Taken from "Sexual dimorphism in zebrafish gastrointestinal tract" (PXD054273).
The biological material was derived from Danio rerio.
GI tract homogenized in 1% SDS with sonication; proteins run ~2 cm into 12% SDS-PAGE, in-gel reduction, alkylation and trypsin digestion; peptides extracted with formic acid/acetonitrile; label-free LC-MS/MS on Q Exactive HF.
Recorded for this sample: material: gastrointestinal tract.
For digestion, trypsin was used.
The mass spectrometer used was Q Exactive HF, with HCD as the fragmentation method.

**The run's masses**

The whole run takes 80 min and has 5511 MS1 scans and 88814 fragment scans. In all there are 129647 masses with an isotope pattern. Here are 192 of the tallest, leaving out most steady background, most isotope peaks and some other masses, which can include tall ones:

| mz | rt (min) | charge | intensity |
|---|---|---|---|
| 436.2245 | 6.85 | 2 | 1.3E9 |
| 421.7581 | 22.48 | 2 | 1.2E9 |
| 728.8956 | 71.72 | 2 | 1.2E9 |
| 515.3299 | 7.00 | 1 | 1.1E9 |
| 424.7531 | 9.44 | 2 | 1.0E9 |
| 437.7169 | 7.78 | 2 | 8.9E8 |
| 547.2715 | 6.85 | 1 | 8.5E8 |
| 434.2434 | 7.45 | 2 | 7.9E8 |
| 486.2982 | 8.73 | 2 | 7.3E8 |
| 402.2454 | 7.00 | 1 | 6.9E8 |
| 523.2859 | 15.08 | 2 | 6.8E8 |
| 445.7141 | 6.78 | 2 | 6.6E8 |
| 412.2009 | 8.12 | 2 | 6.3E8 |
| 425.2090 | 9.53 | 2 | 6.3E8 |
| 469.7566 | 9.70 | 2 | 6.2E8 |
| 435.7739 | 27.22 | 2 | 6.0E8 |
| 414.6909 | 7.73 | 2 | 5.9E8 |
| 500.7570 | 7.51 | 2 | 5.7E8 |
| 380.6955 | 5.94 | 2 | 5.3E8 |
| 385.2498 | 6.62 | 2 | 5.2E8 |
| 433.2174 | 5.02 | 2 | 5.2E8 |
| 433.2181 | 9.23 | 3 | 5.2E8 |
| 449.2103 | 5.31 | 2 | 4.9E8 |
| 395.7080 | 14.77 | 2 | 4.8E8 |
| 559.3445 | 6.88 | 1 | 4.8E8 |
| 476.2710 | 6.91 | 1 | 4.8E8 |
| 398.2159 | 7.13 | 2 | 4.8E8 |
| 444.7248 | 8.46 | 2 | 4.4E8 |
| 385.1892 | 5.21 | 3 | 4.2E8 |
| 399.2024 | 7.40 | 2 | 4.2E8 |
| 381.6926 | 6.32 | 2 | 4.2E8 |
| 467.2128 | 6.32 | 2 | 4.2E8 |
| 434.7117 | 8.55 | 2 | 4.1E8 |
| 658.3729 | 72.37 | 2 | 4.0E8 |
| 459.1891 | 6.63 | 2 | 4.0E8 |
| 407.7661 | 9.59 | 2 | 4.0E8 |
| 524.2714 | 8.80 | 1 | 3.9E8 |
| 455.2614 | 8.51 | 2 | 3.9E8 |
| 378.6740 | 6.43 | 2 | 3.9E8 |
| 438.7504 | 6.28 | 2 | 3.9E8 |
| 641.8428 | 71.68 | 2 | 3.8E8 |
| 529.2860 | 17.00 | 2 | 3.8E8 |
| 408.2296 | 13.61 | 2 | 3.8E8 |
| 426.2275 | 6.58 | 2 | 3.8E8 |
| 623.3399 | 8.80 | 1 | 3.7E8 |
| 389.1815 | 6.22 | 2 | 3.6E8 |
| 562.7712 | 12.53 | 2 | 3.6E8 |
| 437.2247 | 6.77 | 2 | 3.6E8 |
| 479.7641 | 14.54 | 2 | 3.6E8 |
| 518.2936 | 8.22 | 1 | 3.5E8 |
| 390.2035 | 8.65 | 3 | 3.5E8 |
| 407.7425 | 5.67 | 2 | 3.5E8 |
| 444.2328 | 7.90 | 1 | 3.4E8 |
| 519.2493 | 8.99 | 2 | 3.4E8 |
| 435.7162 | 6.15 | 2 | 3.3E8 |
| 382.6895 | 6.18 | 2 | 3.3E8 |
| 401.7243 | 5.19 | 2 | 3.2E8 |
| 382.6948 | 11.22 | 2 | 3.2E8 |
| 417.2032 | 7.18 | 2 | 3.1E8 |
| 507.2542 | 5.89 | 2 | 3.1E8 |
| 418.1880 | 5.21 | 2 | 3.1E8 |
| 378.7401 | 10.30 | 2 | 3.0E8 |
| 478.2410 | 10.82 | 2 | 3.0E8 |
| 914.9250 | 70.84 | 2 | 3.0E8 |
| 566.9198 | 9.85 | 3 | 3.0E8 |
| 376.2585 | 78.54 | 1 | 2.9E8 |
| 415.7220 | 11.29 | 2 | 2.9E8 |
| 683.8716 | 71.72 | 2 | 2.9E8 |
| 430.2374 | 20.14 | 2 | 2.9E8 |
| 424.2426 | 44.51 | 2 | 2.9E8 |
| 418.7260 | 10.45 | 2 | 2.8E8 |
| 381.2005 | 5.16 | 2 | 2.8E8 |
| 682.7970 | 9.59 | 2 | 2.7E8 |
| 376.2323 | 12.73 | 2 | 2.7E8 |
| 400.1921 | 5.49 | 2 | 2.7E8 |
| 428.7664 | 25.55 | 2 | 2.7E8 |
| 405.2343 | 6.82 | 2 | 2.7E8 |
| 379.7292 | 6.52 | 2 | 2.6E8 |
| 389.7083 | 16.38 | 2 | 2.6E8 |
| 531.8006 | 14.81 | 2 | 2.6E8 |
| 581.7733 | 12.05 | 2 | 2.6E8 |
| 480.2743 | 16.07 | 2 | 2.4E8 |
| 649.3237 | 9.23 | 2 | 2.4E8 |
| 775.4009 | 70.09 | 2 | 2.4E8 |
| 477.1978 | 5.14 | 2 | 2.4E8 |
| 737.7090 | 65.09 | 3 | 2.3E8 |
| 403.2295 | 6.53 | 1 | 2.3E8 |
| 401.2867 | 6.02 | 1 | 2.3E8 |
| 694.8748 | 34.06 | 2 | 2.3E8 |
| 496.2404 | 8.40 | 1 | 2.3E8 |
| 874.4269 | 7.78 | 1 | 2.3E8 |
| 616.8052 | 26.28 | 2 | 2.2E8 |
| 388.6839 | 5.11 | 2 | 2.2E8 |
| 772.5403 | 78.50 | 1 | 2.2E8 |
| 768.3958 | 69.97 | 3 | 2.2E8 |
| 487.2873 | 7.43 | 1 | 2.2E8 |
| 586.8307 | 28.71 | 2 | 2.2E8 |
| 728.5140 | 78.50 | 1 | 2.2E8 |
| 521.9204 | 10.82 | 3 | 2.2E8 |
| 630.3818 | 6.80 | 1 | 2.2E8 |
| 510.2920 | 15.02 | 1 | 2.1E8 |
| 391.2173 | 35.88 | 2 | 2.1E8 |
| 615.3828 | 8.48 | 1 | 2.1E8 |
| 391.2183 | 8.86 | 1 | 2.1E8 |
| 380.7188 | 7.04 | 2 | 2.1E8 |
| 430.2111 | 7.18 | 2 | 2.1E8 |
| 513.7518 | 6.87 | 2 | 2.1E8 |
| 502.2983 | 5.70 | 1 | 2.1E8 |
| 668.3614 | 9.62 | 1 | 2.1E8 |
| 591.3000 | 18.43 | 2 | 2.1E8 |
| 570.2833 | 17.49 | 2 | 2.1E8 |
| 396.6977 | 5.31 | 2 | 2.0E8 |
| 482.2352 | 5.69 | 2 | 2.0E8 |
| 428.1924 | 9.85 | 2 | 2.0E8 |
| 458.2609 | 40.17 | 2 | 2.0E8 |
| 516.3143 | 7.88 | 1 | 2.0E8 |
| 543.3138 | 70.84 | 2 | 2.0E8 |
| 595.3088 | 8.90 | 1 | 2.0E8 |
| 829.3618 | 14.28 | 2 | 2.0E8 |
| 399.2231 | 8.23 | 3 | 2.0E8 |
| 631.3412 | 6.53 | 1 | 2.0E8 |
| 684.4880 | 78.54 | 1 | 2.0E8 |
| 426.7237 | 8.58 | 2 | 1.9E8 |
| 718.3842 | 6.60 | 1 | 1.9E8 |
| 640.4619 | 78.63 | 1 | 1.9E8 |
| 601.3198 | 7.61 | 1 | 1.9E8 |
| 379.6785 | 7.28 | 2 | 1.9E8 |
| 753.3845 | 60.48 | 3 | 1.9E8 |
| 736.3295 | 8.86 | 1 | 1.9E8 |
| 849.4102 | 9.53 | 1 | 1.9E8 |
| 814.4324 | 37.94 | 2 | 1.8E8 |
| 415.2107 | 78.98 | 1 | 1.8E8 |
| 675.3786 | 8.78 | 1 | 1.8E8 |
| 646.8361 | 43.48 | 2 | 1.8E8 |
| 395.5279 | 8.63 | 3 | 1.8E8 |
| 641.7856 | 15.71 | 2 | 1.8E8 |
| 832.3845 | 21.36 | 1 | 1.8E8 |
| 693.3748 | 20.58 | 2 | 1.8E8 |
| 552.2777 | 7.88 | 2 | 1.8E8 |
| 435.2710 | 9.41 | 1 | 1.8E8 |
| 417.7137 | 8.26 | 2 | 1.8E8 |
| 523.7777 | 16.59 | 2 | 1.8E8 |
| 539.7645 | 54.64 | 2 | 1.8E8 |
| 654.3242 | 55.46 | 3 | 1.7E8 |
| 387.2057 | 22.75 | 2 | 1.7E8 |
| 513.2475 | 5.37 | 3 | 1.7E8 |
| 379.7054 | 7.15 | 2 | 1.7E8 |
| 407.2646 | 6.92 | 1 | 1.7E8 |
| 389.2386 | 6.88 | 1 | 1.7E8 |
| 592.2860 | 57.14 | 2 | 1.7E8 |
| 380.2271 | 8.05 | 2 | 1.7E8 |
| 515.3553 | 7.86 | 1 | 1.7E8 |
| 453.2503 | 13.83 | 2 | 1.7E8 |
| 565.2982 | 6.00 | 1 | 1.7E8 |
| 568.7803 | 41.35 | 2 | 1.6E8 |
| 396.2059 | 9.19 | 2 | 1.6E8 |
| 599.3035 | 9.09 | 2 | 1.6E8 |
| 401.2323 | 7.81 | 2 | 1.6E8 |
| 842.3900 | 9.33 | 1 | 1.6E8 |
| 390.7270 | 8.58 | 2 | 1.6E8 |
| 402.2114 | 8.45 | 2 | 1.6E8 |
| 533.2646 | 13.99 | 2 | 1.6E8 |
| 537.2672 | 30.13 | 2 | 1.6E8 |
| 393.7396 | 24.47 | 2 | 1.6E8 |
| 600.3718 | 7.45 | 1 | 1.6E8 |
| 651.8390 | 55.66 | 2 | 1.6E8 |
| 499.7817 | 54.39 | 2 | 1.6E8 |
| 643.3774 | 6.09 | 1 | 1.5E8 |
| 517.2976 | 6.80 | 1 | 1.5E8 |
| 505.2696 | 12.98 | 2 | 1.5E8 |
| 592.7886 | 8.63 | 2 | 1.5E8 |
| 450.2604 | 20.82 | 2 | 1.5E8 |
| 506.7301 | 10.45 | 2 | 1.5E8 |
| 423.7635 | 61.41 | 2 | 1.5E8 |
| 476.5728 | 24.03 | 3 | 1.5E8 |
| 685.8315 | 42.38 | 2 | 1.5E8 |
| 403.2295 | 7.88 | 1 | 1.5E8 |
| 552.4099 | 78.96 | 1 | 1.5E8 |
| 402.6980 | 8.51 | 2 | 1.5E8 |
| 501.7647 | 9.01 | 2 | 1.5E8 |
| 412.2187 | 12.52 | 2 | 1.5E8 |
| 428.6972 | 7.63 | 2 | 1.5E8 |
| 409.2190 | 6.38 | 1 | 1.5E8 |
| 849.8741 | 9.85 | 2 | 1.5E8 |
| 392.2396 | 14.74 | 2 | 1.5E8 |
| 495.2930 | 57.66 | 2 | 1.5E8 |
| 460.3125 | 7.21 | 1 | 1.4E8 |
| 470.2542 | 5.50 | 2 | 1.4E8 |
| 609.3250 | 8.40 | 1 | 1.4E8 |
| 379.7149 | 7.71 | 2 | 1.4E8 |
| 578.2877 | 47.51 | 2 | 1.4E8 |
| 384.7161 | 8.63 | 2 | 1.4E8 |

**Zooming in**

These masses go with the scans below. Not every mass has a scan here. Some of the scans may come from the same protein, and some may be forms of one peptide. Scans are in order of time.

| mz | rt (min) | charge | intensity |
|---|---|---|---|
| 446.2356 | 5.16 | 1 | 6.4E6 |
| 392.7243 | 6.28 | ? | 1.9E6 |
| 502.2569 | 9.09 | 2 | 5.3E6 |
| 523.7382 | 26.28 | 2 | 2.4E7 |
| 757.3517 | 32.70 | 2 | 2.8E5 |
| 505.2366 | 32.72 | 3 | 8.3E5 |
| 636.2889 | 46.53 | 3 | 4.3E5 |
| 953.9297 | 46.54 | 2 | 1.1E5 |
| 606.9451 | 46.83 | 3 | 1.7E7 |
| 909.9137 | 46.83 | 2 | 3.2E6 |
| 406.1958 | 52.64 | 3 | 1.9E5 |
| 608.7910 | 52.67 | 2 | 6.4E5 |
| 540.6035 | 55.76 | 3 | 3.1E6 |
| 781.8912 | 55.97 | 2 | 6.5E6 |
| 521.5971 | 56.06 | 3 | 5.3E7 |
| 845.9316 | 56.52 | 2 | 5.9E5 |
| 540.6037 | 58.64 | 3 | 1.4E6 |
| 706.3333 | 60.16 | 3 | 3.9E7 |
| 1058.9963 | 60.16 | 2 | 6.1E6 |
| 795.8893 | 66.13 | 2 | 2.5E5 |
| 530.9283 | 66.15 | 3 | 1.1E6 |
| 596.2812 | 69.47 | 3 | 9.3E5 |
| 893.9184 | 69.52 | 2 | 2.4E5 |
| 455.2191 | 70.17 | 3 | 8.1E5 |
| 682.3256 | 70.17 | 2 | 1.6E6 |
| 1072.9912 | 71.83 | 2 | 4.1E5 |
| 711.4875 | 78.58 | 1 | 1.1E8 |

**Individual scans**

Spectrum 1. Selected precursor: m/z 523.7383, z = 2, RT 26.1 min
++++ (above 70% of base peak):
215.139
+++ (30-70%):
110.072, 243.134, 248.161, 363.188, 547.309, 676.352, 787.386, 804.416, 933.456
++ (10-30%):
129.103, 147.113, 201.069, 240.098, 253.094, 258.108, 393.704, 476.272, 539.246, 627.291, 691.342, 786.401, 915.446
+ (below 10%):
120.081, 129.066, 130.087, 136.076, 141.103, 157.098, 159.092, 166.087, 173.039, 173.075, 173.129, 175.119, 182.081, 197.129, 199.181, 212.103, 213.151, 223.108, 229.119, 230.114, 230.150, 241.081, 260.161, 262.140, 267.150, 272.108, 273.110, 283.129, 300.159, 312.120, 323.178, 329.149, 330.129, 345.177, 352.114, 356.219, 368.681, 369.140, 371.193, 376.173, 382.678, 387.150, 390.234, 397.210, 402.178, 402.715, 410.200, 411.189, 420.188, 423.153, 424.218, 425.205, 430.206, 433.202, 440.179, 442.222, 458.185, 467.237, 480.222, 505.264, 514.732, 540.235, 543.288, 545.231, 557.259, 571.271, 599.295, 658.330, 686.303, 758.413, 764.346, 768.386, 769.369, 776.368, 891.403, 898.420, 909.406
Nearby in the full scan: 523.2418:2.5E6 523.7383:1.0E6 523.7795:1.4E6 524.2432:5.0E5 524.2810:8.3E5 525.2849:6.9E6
Best candidate: HDLNFHTY (low)
Protein: Sucrase-isomaltase, intestinal (si, A0AC58HWA7), if the peptide is right
Fragment ions: immonium H at 110.072, immonium F at 120.081, immonium Y at 136.076, y1 at 182.081, b2 at 253.094, y2 at 283.129, b6++ at 382.678, y3-H2O at 402.178, y3 at 420.188, b7++ at 433.202, b4 at 480.222, p-H2O++ at 514.732, a5 at 599.295, b5 at 627.291, b6 at 764.346, y6-H2O at 776.368, y7-H2O at 891.403, y7 at 909.406

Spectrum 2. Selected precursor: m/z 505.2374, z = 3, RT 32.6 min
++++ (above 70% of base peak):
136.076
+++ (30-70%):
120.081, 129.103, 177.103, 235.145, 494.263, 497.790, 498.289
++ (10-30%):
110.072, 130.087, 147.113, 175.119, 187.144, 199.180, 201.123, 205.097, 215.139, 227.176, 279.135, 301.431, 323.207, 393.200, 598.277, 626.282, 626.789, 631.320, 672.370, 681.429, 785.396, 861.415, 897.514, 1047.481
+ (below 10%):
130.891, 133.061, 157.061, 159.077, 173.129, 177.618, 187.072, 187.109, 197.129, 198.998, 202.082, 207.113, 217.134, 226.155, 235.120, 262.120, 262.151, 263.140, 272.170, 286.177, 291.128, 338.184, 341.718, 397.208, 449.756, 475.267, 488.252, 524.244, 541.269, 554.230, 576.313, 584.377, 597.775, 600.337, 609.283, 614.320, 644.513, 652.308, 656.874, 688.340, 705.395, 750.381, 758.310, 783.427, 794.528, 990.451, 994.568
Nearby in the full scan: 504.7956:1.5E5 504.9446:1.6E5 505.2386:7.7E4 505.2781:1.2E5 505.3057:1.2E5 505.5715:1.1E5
Best candidate: VYGFGETEHPSYK (high)
Protein: Sucrase-isomaltase, intestinal (si, A0AC58HWA7)
Fragment ions: immonium H at 110.072, immonium F at 120.081, y1-H2O at 129.103, y1-NH3 at 130.087, immonium Y at 136.076, y1 at 147.113, a2 at 235.145, int. GFG at 262.120, b2 at 263.140, y3 at 397.208, y4 at 494.263, b5 at 524.244, y10++ at 597.775, y10++ iso1 at 598.277, y11++ at 626.282, y11++ iso1 at 626.789, y5 at 631.320, y7 at 861.415, y8 at 990.451, y9 at 1047.481

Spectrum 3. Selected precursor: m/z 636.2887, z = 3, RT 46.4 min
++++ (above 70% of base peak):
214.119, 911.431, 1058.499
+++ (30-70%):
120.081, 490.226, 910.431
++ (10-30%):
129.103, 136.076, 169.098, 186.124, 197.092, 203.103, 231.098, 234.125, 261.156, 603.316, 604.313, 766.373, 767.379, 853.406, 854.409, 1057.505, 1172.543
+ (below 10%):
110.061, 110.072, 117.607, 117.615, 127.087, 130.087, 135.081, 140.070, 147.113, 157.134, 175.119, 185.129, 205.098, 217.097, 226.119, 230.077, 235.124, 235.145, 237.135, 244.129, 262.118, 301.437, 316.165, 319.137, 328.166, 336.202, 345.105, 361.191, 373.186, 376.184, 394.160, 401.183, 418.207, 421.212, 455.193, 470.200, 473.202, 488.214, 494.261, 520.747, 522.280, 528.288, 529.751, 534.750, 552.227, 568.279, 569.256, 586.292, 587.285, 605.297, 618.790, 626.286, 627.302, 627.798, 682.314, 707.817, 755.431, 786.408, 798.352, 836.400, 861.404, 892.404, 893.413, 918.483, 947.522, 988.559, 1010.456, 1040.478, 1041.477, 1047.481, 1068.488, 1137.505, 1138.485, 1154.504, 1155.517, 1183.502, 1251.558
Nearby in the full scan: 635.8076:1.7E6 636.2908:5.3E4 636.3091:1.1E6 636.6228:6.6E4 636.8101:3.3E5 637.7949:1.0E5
Relative to scan 2, the neutral mass is about 393.15 Da heavier. The peaks in common include scan 2's y1, y4, y7, y9 and y11++.
Best candidate: TEYVYGFGETEHPSYK (fairly high)
Protein: Sucrase-isomaltase, intestinal (si, A0AC58HWA7)
Fragment ions: immonium H at 110.072, immonium F at 120.081, y1-H2O at 129.103, y1-NH3 at 130.087, immonium Y at 136.076, y1 at 147.113, a2 at 203.103, b2 at 231.098, y5++ at 316.165, b3 at 394.160, y4 at 494.261, y11++ at 626.286, y12++ at 707.817, y7 at 861.404, y9 at 1047.481, y11 at 1251.558

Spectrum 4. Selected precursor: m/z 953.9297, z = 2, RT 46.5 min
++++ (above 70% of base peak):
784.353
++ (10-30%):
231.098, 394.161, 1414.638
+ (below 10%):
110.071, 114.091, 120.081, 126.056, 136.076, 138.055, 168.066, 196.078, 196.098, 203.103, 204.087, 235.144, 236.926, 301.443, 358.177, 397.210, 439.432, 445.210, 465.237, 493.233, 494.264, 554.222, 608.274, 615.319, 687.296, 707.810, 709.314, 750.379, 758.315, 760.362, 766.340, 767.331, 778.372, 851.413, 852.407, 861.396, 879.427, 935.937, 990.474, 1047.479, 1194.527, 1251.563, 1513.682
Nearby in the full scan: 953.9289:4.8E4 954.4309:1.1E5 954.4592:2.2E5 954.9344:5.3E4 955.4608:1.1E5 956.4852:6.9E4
The same neutral mass as scan 3, in a different charge state and at about the same time. The peaks in common include scan 3's b2, b3, y4, y7, y9, y11 and y12++.
Best candidate: TEYVYGFGETEHPSYK (high)
Protein: Sucrase-isomaltase, intestinal (si, A0AC58HWA7)
Fragment ions: immonium H at 110.071, immonium F at 120.081, immonium Y at 136.076, a2 at 203.103, b2 at 231.098, b3 at 394.161, y3 at 397.210, a4 at 465.237, b4 at 493.233, y4 at 494.264, y12++ at 707.810, y6 at 760.362, y7 at 861.396, y9 at 1047.479, y10 at 1194.527, y11 at 1251.563, y12 at 1414.638, y13 at 1513.682

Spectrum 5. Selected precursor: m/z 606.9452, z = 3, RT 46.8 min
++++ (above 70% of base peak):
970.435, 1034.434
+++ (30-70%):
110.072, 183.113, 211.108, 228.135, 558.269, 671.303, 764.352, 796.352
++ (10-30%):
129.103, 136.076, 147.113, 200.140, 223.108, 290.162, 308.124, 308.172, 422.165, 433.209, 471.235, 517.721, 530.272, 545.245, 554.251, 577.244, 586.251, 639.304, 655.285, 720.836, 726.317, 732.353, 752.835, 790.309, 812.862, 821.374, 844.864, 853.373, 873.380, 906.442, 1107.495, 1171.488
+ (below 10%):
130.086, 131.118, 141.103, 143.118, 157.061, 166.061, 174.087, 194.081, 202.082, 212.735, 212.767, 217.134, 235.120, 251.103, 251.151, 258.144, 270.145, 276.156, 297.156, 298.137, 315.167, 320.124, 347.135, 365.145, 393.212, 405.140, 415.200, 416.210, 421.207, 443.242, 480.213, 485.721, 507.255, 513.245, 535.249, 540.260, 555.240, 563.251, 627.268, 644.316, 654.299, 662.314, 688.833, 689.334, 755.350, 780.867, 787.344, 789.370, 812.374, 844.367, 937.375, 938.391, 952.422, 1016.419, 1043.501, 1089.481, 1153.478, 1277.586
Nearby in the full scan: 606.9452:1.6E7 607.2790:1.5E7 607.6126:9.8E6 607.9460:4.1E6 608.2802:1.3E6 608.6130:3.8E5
Best candidate: LNSYGIHPFYM[Oxidation]GM[Oxidation]EK (high)
Protein: Sucrase-isomaltase, intestinal (si, A0AC58HWA7)
Fragment ions: immonium H at 110.072, y1-H2O at 129.103, y1-NH3 at 130.086, immonium Y at 136.076, y1 at 147.113, int. NS-CO at 174.087, a2 at 200.140, int. NS at 202.082, b2-NH3 at 211.108, int. SY-CO at 223.108, b2 at 228.135, int. HP at 235.120, int. SY at 251.103, int. IH at 251.151, y2-H2O at 258.144, y2 at 276.156, b3-H2O at 297.156, b3-NH3 at 298.137, int. SYG at 308.124, int. GIH at 308.172, b3 at 315.167, int. NSY-H2O at 347.135, int. NSY at 365.145, int. SYGI at 421.207, int. NSYG at 422.165, int. YGIH at 471.235, y4 at 480.213, y8-CH4SO++ at 485.721, a5 at 507.255, y8++ at 517.721, b5 at 535.249, y9-CH4SO++ at 554.251, y5-CH4SO at 563.251, y9-H2O++ at 577.244, y9++ at 586.251, y11-CH4SO++ at 639.304, y11++ at 671.303, y12-CH4SO++ at 720.836, y6-CH4SO at 726.317, y12++ at 752.835, y13-CH4SO++ at 764.352, y13-H2O++ at 787.344, y6 at 790.309, y13++ at 796.352, y14-CH4SO++ at 821.374, y14-H2O++ at 844.367, y14-NH3++ at 844.864, y14++ at 853.373, y7-CH4SO at 873.380, y7 at 937.375, y8-CH4SO at 970.435, y8-H2O at 1016.419, y8 at 1034.434, y9-CH4SO at 1107.495, y9-H2O at 1153.478, y9 at 1171.488

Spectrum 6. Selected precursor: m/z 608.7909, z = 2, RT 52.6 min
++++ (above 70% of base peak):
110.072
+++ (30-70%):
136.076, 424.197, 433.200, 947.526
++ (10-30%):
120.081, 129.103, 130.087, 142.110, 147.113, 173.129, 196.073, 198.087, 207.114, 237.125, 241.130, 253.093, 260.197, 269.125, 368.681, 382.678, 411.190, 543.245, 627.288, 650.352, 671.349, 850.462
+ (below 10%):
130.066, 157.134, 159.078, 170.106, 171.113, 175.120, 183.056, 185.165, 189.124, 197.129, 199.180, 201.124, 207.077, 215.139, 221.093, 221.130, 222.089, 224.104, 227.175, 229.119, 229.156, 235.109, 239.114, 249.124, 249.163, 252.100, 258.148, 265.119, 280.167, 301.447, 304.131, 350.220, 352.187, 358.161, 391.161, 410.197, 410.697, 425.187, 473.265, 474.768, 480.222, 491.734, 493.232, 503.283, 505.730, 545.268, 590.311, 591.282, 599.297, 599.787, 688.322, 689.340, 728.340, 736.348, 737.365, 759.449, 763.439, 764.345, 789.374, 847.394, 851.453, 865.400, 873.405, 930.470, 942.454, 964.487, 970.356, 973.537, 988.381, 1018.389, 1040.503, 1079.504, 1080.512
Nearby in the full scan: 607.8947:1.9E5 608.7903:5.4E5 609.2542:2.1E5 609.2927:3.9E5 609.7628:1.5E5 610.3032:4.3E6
Best candidate: HDLNFHTYGL (high)
Protein: Sucrase-isomaltase, intestinal (si, A0AC58HWA7)
Fragment ions: immonium H at 110.072, immonium F at 120.081, immonium Y at 136.076, y2-H2O at 171.113, y2 at 189.124, b2 at 253.093, y3 at 352.187, b6++ at 382.678, b7-H2O++ at 424.197, b7++ at 433.200, b4 at 480.222, b8-H2O++ at 505.730, b9++ at 543.245, a5 at 599.297, p-H2O++ at 599.787, b5 at 627.288, a6 at 736.348, y6 at 737.365, b6 at 764.345, b7-H2O at 847.394, b7 at 865.400, y8 at 964.487, y9 at 1079.504, y9 iso1 at 1080.512

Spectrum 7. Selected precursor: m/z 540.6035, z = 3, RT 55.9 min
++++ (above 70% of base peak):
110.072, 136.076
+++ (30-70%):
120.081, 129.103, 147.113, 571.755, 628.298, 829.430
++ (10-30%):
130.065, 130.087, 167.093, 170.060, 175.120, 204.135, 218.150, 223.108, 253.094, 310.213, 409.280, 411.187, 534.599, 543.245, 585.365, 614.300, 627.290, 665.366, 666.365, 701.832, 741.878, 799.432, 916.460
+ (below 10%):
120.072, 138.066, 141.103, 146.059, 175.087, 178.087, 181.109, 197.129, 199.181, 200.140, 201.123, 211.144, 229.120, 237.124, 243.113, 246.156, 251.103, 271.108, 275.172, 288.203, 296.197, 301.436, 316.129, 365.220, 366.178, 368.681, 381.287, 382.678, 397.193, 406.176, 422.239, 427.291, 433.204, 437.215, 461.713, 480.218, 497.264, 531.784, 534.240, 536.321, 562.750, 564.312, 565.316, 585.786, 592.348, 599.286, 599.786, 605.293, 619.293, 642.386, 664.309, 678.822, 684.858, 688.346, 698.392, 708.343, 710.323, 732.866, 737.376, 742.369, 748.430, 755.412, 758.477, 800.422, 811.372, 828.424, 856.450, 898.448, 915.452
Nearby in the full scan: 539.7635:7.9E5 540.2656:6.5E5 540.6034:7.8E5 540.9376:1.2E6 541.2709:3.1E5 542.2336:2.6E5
Relative to scan 6, the neutral mass is about 403.22 Da heavier. Recurring here: scan 6's b2, b4 and b5.
Best candidate: HDLNFH[Carbamidomethyl]TYGLFAK (medium)
Protein: Sucrase-isomaltase, intestinal (si, A0AC58HWA7), if the peptide is right
Fragment ions: immonium H at 110.072, immonium F at 120.081, y1-H2O at 129.103, y1-NH3 at 130.087, immonium Y at 136.076, y1 at 147.113, y2-H2O at 200.140, y2-NH3 at 201.123, y2 at 218.150, int. DL at 229.120, b2 at 253.094, y3 at 365.220, b3 at 366.178, b6++ at 411.187, b7++ at 461.713, b4 at 480.218, y8++ at 497.264, b8-H2O++ at 534.240, p-H2O+++ at 534.599, b8++ at 543.245, b9-H2O++ at 562.750, b9++ at 571.755, b10-H2O++ at 619.293, b5 at 627.290, b10++ at 628.298, y6 at 698.392, b11++ at 701.832, y12-H2O++ at 732.866, y12++ at 741.878, y7 at 799.432

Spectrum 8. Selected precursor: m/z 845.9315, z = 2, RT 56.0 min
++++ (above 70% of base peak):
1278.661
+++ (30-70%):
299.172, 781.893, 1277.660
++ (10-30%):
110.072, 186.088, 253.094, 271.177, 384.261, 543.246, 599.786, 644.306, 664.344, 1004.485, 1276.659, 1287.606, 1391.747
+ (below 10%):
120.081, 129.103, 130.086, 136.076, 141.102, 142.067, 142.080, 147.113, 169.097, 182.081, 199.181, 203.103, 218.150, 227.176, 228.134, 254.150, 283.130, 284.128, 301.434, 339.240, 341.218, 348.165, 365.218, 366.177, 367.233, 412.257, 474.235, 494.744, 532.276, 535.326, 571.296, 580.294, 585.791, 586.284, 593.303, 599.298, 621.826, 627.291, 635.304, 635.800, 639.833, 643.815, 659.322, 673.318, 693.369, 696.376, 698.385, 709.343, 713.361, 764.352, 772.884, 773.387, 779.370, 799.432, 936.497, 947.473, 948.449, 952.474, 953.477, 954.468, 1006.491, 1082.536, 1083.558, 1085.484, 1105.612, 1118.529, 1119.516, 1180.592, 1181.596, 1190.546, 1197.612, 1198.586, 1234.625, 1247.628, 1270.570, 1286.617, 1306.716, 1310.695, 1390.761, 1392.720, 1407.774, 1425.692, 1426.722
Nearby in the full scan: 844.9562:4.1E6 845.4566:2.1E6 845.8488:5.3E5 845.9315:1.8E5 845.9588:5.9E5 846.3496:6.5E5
Best candidate: KHDLNFHTYGLFAK (fairly high)
Protein: Sucrase-isomaltase, intestinal (si, A0AC58HWA7)
Fragment ions: immonium H at 110.072, immonium F at 120.081, y1-H2O at 129.103, y1-NH3 at 130.086, immonium Y at 136.076, y1 at 147.113, y2 at 218.150, y3 at 365.218, int. HDL at 366.177, y5 at 535.326, y10++ at 599.298, y6 at 698.385, y12++ at 713.361, b13++ at 772.884, y13-NH3++ at 773.387, y13++ at 781.893, y7 at 799.432, y8 at 936.497, y9 at 1083.558, y10-NH3 at 1180.592, y10-NH3 iso1 at 1181.596, y10 at 1197.612, y11 at 1310.695, y12 at 1425.692

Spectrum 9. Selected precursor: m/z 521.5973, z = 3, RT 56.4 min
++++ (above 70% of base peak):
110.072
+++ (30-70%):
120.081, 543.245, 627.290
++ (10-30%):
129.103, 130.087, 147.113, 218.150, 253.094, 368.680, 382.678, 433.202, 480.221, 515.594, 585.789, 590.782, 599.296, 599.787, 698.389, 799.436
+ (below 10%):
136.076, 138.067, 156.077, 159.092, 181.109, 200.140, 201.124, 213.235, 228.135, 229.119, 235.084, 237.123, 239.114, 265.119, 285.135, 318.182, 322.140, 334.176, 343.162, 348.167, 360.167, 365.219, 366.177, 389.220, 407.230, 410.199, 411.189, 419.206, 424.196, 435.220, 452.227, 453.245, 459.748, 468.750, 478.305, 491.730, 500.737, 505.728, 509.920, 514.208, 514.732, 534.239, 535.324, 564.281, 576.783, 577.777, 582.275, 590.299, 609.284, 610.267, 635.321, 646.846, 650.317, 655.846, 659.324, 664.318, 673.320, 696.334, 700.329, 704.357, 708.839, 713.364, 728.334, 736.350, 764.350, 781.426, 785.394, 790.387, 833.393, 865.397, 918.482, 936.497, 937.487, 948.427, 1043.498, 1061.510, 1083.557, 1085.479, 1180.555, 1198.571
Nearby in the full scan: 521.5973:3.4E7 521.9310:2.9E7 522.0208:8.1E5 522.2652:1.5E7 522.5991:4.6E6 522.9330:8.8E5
Relative to scan 8, the neutral mass is about 128.08 Da lighter. Recurring here: that scan's y2, y3, y5, y6, y7, y8, y9 and y12++. Shifted by that mass, divided by the ion's charge: that scan's b13++ to 708.839 (b12++ here).
Best candidate: HDLNFHTYGLFAK (high)
Protein: Sucrase-isomaltase, intestinal (si, A0AC58HWA7)
Fragment ions: immonium H at 110.072, immonium F at 120.081, y1-H2O at 129.103, y1-NH3 at 130.087, immonium Y at 136.076, y1 at 147.113, y2-H2O at 200.140, y2-NH3 at 201.124, y2 at 218.150, int. LN at 228.135, int. DL at 229.119, b2-H2O at 235.084, int. TY-CO at 237.123, int. HT at 239.114, b2 at 253.094, int. TY at 265.119, int. FH at 285.135, int. GLF at 318.182, int. TYG at 322.140, int. YGL at 334.176, int. DLN at 343.162, b3-H2O at 348.167, y3 at 365.219, b3 at 366.177, b6++ at 382.678, int. GLFA at 389.220, b7-H2O++ at 424.196, b7++ at 433.202, a4 at 452.227, y8-H2O++ at 459.748, y8++ at 468.750, y4 at 478.305, b4 at 480.221, b8-H2O++ at 505.728, b8++ at 514.732, p-H2O+++ at 515.594, b9-H2O++ at 534.239, y5 at 535.324, b9++ at 543.245, y10-H2O++ at 590.299, b10-H2O++ at 590.782, a5 at 599.296, b10++ at 599.787, b5-H2O at 609.284, b5-NH3 at 610.267, b5 at 627.290, y11-H2O++ at 646.846, y11++ at 655.846, b11-H2O++ at 664.318, b11++ at 673.320, y6 at 698.389, b12-NH3++ at 700.329, y12-H2O++ at 704.357, b12++ at 708.839, y12++ at 713.364, a6 at 736.350, b6 at 764.350, y7-H2O at 781.426, y7 at 799.436, b7 at 865.397, y8-H2O at 918.482, y8 at 936.497, y9 at 1083.557, b9 at 1085.479, b10-H2O at 1180.555, b10 at 1198.571

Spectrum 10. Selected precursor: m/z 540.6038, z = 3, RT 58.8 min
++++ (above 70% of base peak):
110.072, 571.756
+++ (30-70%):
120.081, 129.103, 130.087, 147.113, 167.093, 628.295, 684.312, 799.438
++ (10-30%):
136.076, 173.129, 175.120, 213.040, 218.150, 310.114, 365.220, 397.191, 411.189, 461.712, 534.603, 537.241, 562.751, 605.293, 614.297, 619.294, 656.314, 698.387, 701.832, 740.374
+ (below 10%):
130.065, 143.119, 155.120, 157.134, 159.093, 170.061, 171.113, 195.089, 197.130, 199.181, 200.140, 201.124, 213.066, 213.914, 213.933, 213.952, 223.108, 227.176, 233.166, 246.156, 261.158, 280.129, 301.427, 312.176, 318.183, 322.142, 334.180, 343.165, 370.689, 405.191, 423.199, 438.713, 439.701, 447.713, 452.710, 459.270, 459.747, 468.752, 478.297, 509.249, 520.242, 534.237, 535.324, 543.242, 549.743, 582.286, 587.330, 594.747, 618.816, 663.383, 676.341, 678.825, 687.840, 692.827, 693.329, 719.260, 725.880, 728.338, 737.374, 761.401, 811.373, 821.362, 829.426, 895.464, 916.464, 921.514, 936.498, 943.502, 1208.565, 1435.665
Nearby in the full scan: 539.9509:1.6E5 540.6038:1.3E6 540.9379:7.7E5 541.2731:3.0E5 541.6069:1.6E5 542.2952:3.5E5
Compared with scan 9, this peptide measures about 57.02 Da heavier. The peaks in common include that scan's y2, y3, y4, y5, y6, y7, y8 and y8++. Shifted by that mass: that scan's b2 to 310.114, b3 to 423.199, b4 to 537.241, b5 to 684.312, b6 to 821.362.
Best candidate: H[Carbamidomethyl]DLNFHTYGLFAK (medium); else [Carbamidomethyl]-HDLNFHTYGLFAK (very low); else HD[Carbamidomethyl]LNFHTYGLFAK (very low)
These differ only in where the modification sits.
Protein: Sucrase-isomaltase, intestinal (si, A0AC58HWA7)
Fragment ions (first sequence): immonium H at 110.072, immonium F at 120.081, y1-H2O at 129.103, y1-NH3 at 130.087, immonium Y at 136.076, int. GL-CO at 143.119, y1 at 147.113, a1 at 167.093, int. GL at 171.113, y2-H2O at 200.140, y2-NH3 at 201.124, y2 at 218.150, int. LF-CO at 233.166, int. LF at 261.158, b2 at 310.114, int. GLF at 318.183, int. TYG at 322.142, int. DLN at 343.165, y3 at 365.220, b3-H2O at 405.191, b6++ at 411.189, b3 at 423.199, b7-H2O++ at 452.710, y8-H2O++ at 459.747, b7++ at 461.712, y8++ at 468.752, y4 at 478.297, a4 at 509.249, b8-H2O++ at 534.237, p-H2O+++ at 534.603, y5 at 535.324, b4 at 537.241, b8++ at 543.242, b9-H2O++ at 562.751, b9++ at 571.756, b10-H2O++ at 619.294, b10++ at 628.295, a5 at 656.314, b5 at 684.312, b11-H2O++ at 692.827, b11-H2O++ iso1 at 693.329, y6 at 698.387, b11++ at 701.832, b12-H2O++ at 728.338, y7 at 799.438, b6 at 821.362, y8 at 936.498

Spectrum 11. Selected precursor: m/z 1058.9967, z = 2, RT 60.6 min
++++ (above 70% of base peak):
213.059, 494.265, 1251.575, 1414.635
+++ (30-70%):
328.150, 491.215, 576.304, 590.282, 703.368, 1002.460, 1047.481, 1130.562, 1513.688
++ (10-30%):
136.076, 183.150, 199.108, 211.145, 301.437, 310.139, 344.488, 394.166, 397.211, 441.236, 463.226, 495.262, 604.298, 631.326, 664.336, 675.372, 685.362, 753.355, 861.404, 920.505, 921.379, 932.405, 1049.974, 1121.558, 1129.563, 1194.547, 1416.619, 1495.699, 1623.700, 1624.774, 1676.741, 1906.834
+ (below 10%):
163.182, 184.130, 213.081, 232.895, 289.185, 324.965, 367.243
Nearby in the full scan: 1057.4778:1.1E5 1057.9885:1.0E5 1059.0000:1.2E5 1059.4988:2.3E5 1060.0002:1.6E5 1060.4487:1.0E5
Compared with scan 4, the neutral mass is about 210.13 Da heavier. The peaks in common include that scan's y3, y4, y7, y9, y10, y11, y12 and y13. Moved by the same mass: that scan's b2 to 441.236 (b4 here), b3 to 604.298 (b5 here), b4 to 703.368 (b6 here).
Best candidate: LPTEYVYGFGETEHPSYK (high)
Protein: Sucrase-isomaltase, intestinal (si, A0AC58HWA7)
Fragment ions: immonium Y at 136.076, a2 at 183.150, int. PT at 199.108, b2 at 211.145, int. PTE-H2O at 310.139, int. PTE at 328.150, int. TEY at 394.166, y3 at 397.211, b4 at 441.236, int. PTEY at 491.215, y4 at 494.265, a5 at 576.304, int. PTEYV at 590.282, b5 at 604.298, y5 at 631.326, a6 at 675.372, b6-H2O at 685.362, b6 at 703.368, y7 at 861.404, y17++ at 1002.460, y9 at 1047.481, p-H2O++ at 1049.974, y10 at 1194.547, y11 at 1251.575, y12 at 1414.635, y13-H2O at 1495.699, y13 at 1513.688, y14 at 1676.741, y16 at 1906.834

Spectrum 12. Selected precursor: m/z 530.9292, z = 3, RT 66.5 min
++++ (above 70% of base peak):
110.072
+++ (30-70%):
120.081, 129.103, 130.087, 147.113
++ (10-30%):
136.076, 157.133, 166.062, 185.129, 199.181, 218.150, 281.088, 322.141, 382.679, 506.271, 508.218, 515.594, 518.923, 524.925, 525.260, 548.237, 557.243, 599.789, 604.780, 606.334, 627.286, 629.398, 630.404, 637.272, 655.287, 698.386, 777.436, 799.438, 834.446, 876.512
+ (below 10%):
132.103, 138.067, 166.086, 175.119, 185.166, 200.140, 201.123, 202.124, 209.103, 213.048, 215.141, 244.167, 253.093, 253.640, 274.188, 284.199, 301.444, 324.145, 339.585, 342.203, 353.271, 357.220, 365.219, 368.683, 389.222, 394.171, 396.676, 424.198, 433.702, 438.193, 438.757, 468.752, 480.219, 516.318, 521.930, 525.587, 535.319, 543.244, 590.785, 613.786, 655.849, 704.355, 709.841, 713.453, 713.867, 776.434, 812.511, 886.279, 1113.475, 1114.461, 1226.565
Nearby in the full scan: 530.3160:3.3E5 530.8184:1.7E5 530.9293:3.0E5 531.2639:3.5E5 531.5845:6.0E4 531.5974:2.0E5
Relative to scan 9, this peptide measures about 28.00 Da heavier. The peaks in common include that scan's y1, y2, y3, y5, y6, y7, y8++ and y11++. Shifted by that mass, divided by the ion's charge: that scan's b2 to 281.088, b3 to 394.171, b4 to 508.218, b5 to 655.287, b6++ to 396.676.
Best candidate: [Formyl]-HDLNFHTYGLFAK (fairly high)
Protein: Sucrase-isomaltase, intestinal (si, A0AC58HWA7)
Fragment ions: immonium H at 110.072, immonium F at 120.081, y1-H2O at 129.103, y1-NH3 at 130.087, immonium Y at 136.076, a1 at 138.067, y1 at 147.113, b1 at 166.062, y2-H2O at 200.140, y2-NH3 at 201.123, y2 at 218.150, a2 at 253.093, b2 at 281.088, int. TYG at 322.141, y3 at 365.219, int. GLFA at 389.222, b3 at 394.171, b6++ at 396.676, b7-H2O++ at 438.193, y8++ at 468.752, a4 at 480.219, b4 at 508.218, p-H2O+++ at 524.925, p-NH3+++ at 525.260, y5 at 535.319, b9-H2O++ at 548.237, b9++ at 557.243, b10-H2O++ at 604.780, b10++ at 613.786, a5 at 627.286, b5-H2O at 637.272, b5 at 655.287, y11++ at 655.849, y6 at 698.386, y12-H2O++ at 704.355, y7 at 799.438, b9 at 1113.475, b10 at 1226.565

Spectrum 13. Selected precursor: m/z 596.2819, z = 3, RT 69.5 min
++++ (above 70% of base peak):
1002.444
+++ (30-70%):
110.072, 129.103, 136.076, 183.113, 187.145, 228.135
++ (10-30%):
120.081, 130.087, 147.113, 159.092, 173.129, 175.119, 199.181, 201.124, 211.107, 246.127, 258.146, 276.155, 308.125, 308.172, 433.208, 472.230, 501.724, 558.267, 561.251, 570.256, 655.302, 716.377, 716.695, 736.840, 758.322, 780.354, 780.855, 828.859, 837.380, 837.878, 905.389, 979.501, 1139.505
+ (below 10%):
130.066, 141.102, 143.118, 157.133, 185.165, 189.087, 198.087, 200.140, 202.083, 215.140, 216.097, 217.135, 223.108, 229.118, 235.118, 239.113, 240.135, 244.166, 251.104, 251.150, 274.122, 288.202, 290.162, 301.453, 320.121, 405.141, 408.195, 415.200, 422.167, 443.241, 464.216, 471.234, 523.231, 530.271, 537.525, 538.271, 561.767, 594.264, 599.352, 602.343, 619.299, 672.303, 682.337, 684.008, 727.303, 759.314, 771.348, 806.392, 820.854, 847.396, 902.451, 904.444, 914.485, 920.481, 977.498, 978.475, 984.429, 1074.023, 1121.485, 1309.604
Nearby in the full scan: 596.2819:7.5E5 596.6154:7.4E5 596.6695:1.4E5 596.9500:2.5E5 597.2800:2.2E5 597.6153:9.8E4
Relative to scan 5, this peptide measures about 31.99 Da lighter. Recurring here: that scan's b2, y1 and y2. Moved by the same mass, divided by the ion's charge: scan 5's y6 to 758.322, y7 to 905.389, y8 to 1002.444, y8++ to 501.724, y9 to 1139.505.
Best candidate: LNSYGIHPFYMGMEK (high)
Protein: Sucrase-isomaltase, intestinal (si, A0AC58HWA7)
Fragment ions: immonium H at 110.072, immonium F at 120.081, y1-H2O at 129.103, y2-NH3++ at 130.066, y1-NH3 at 130.087, immonium Y at 136.076, y1 at 147.113, a2 at 200.140, int. NS at 202.083, b2-NH3 at 211.107, int. SY-CO at 223.108, b2 at 228.135, int. HP at 235.118, int. SY at 251.104, int. IH at 251.150, y2-H2O at 258.146, y2 at 276.155, int. SYG at 308.125, int. GIH at 308.172, int. PFY at 408.195, int. NSYG at 422.167, b8-NH3++ at 433.208, y4 at 464.216, int. YGIH at 471.234, y8++ at 501.724, y9-H2O++ at 561.251, y9++ at 570.256, y11++ at 655.302, y12++ at 736.840, y6 at 758.322, y13-H2O++ at 771.348, y13++ at 780.354, y13++ iso1 at 780.855, b14++ at 820.854, y14-NH3++ at 828.859, y14++ at 837.380, y14++ iso1 at 837.878, y7 at 905.389, y8-H2O at 984.429, y8 at 1002.444, y9-H2O at 1121.485, y9 at 1139.505, y11 at 1309.604

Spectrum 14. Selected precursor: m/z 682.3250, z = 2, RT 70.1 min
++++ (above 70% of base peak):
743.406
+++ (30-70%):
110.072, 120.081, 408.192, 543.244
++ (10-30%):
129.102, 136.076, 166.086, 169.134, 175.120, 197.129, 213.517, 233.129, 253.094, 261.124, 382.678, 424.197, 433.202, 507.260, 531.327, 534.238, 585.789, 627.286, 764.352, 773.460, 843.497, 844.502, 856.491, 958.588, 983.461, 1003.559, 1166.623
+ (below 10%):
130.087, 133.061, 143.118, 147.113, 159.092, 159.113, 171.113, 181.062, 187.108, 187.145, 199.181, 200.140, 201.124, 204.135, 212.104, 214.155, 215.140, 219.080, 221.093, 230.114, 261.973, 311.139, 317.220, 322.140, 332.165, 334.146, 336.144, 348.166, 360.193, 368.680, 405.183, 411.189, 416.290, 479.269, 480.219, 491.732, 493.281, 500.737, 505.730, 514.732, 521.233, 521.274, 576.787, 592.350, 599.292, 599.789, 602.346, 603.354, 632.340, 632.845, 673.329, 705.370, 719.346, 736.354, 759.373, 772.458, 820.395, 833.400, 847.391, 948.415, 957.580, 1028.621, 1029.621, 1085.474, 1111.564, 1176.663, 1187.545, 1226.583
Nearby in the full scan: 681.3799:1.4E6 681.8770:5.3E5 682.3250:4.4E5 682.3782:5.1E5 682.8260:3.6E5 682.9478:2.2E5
Against scan 6, this peptide measures about 147.07 Da heavier. Recurring here: that scan's b2, b4, b5, b6, b6++, b7++ and b9++. Shifted by that mass: scan 6's y8 to 1111.564 (y9 here), y9 to 1226.583 (y10 here).
Best candidate: HDLNFHTYGLF (high)
Protein: Sucrase-isomaltase, intestinal (si, A0AC58HWA7)
Fragment ions: immonium H at 110.072, immonium F at 120.081, immonium Y at 136.076, y1 at 166.086, b2 at 253.094, int. TYG at 322.140, b3-H2O at 348.166, b6++ at 382.678, b7-H2O++ at 424.197, b7++ at 433.202, b4 at 480.219, b8-H2O++ at 505.730, b8++ at 514.732, b9-H2O++ at 534.238, b9++ at 543.244, a5 at 599.292, b10++ at 599.789, b5 at 627.286, y6-H2O at 719.346, a6 at 736.354, b6 at 764.352, b7-H2O at 847.391, b9 at 1085.474, y9 at 1111.564, y10 at 1226.583

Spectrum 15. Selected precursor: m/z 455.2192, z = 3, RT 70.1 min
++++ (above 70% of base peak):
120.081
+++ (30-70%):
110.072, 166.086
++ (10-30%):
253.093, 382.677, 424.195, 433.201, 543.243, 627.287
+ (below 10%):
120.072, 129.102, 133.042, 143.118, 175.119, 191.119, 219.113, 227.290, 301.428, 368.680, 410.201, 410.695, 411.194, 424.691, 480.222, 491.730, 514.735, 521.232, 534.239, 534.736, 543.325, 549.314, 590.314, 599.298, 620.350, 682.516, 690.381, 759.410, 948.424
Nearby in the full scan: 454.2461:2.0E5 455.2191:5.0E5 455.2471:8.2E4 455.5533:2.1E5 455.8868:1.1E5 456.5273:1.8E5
The same neutral mass as scan 14, at another charge and at about the same time. Recurring here: scan 14's b2, b4, b5, b6++, b7++, b8++, b9++ and y1.
Best candidate: HDLNFHTYGLF (high)
Protein: Sucrase-isomaltase, intestinal (si, A0AC58HWA7)
Fragment ions: immonium H at 110.072, immonium F at 120.081, y1 at 166.086, b2 at 253.093, b6++ at 382.677, b7-H2O++ at 424.195, b7-NH3++ at 424.691, b7++ at 433.201, b4 at 480.222, b8++ at 514.735, b9-H2O++ at 534.239, b9-NH3++ at 534.736, b9++ at 543.243, a5 at 599.298, b5 at 627.287

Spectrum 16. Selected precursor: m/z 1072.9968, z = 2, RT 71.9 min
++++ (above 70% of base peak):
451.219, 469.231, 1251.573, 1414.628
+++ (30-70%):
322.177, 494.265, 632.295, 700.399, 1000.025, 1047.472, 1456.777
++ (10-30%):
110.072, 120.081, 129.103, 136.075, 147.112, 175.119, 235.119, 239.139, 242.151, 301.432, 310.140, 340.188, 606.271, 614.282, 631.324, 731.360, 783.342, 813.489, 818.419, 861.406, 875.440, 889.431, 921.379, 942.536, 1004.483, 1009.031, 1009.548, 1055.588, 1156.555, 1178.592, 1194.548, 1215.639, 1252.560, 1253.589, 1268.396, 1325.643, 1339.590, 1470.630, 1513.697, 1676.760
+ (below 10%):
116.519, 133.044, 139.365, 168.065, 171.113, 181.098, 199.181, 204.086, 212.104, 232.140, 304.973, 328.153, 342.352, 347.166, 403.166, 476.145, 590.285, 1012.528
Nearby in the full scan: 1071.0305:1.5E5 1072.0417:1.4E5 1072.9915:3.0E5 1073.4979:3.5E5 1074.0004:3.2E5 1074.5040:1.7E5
Compared with scan 11, this peptide measures about 28.00 Da heavier. Shared peaks include that scan's y5, y7, y9, y10, y11, y12, y13 and y14. Shifted by that mass: that scan's b2 to 239.139, b4 to 469.231, b5 to 632.295, b6 to 731.360.
Best candidate: [Formyl]-LPTEYVYGFGETEHPSYK (fairly high)
Protein: Sucrase-isomaltase, intestinal (si, A0AC58HWA7)
Fragment ions: immonium H at 110.072, immonium F at 120.081, y1-H2O at 129.103, immonium Y at 136.075, y1 at 147.112, int. HP at 235.119, b2 at 239.139, int. PTE-H2O at 310.140, b3-H2O at 322.177, int. PTE at 328.153, b3 at 340.188, b4-H2O at 451.219, b4 at 469.231, y4 at 494.265, int. PTEYV at 590.285, b5-H2O at 614.282, y5 at 631.324, b5 at 632.295, b6 at 731.360, y7 at 861.406, y9 at 1047.472, y10 at 1194.548, y11 at 1251.573, y12 at 1414.628, y13 at 1513.697, y14 at 1676.760

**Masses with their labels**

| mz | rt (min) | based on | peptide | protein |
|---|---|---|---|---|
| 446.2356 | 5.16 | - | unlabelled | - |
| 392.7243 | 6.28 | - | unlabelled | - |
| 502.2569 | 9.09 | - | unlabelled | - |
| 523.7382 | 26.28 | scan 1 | HDLNFHTY (uncertain) | Sucrase-isomaltase, intestinal (A0AC58HWA7), if the peptide is right |
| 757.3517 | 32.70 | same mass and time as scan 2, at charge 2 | VYGFGETEHPSYK | Sucrase-isomaltase, intestinal (A0AC58HWA7) |
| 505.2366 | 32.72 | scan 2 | VYGFGETEHPSYK | Sucrase-isomaltase, intestinal (A0AC58HWA7) |
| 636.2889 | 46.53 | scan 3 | TEYVYGFGETEHPSYK | Sucrase-isomaltase, intestinal (A0AC58HWA7) |
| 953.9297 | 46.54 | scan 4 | TEYVYGFGETEHPSYK | Sucrase-isomaltase, intestinal (A0AC58HWA7) |
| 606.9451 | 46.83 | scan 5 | LNSYGIHPFYM[Oxidation]GM[Oxidation]EK | Sucrase-isomaltase, intestinal (A0AC58HWA7) |
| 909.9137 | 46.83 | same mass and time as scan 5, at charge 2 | LNSYGIHPFYM[Oxidation]GM[Oxidation]EK | Sucrase-isomaltase, intestinal (A0AC58HWA7) |
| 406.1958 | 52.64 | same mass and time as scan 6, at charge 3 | HDLNFHTYGL | Sucrase-isomaltase, intestinal (A0AC58HWA7) |
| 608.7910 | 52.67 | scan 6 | HDLNFHTYGL | Sucrase-isomaltase, intestinal (A0AC58HWA7) |
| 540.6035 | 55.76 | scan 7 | HDLNFH[Carbamidomethyl]TYGLFAK (uncertain) | Sucrase-isomaltase, intestinal (A0AC58HWA7), if the peptide is right |
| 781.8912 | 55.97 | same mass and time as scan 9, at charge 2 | HDLNFHTYGLFAK | Sucrase-isomaltase, intestinal (A0AC58HWA7) |
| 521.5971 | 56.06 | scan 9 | HDLNFHTYGLFAK | Sucrase-isomaltase, intestinal (A0AC58HWA7) |
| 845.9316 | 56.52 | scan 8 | KHDLNFHTYGLFAK | Sucrase-isomaltase, intestinal (A0AC58HWA7) |
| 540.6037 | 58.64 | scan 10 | H[Carbamidomethyl]DLNFHTYGLFAK (site uncertain) | Sucrase-isomaltase, intestinal (A0AC58HWA7) |
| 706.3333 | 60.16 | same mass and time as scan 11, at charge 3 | LPTEYVYGFGETEHPSYK | Sucrase-isomaltase, intestinal (A0AC58HWA7) |
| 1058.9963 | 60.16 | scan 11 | LPTEYVYGFGETEHPSYK | Sucrase-isomaltase, intestinal (A0AC58HWA7) |
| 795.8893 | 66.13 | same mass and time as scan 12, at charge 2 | [Formyl]-HDLNFHTYGLFAK | Sucrase-isomaltase, intestinal (A0AC58HWA7) |
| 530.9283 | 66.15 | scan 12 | [Formyl]-HDLNFHTYGLFAK | Sucrase-isomaltase, intestinal (A0AC58HWA7) |
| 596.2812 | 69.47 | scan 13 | LNSYGIHPFYMGMEK | Sucrase-isomaltase, intestinal (A0AC58HWA7) |
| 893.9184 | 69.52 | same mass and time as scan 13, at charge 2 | LNSYGIHPFYMGMEK | Sucrase-isomaltase, intestinal (A0AC58HWA7) |
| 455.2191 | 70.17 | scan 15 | HDLNFHTYGLF | Sucrase-isomaltase, intestinal (A0AC58HWA7) |
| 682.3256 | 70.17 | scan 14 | HDLNFHTYGLF | Sucrase-isomaltase, intestinal (A0AC58HWA7) |
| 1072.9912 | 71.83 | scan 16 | [Formyl]-LPTEYVYGFGETEHPSYK | Sucrase-isomaltase, intestinal (A0AC58HWA7) |
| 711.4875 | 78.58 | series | likely an ethoxylated polymer, in a series 44.026 Da apart in neutral mass | - |

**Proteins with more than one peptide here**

- Scans 2, 3, 4, 5, 6, 8, 9, 10, 11, 12, 13, 14, 15 and 16: 8 peptides of Sucrase-isomaltase, intestinal (si, A0AC58HWA7). These scans cover residues 1084-1114 and 1122-1136 of its 1809 residues. Scans 1 and 7 may belong here too.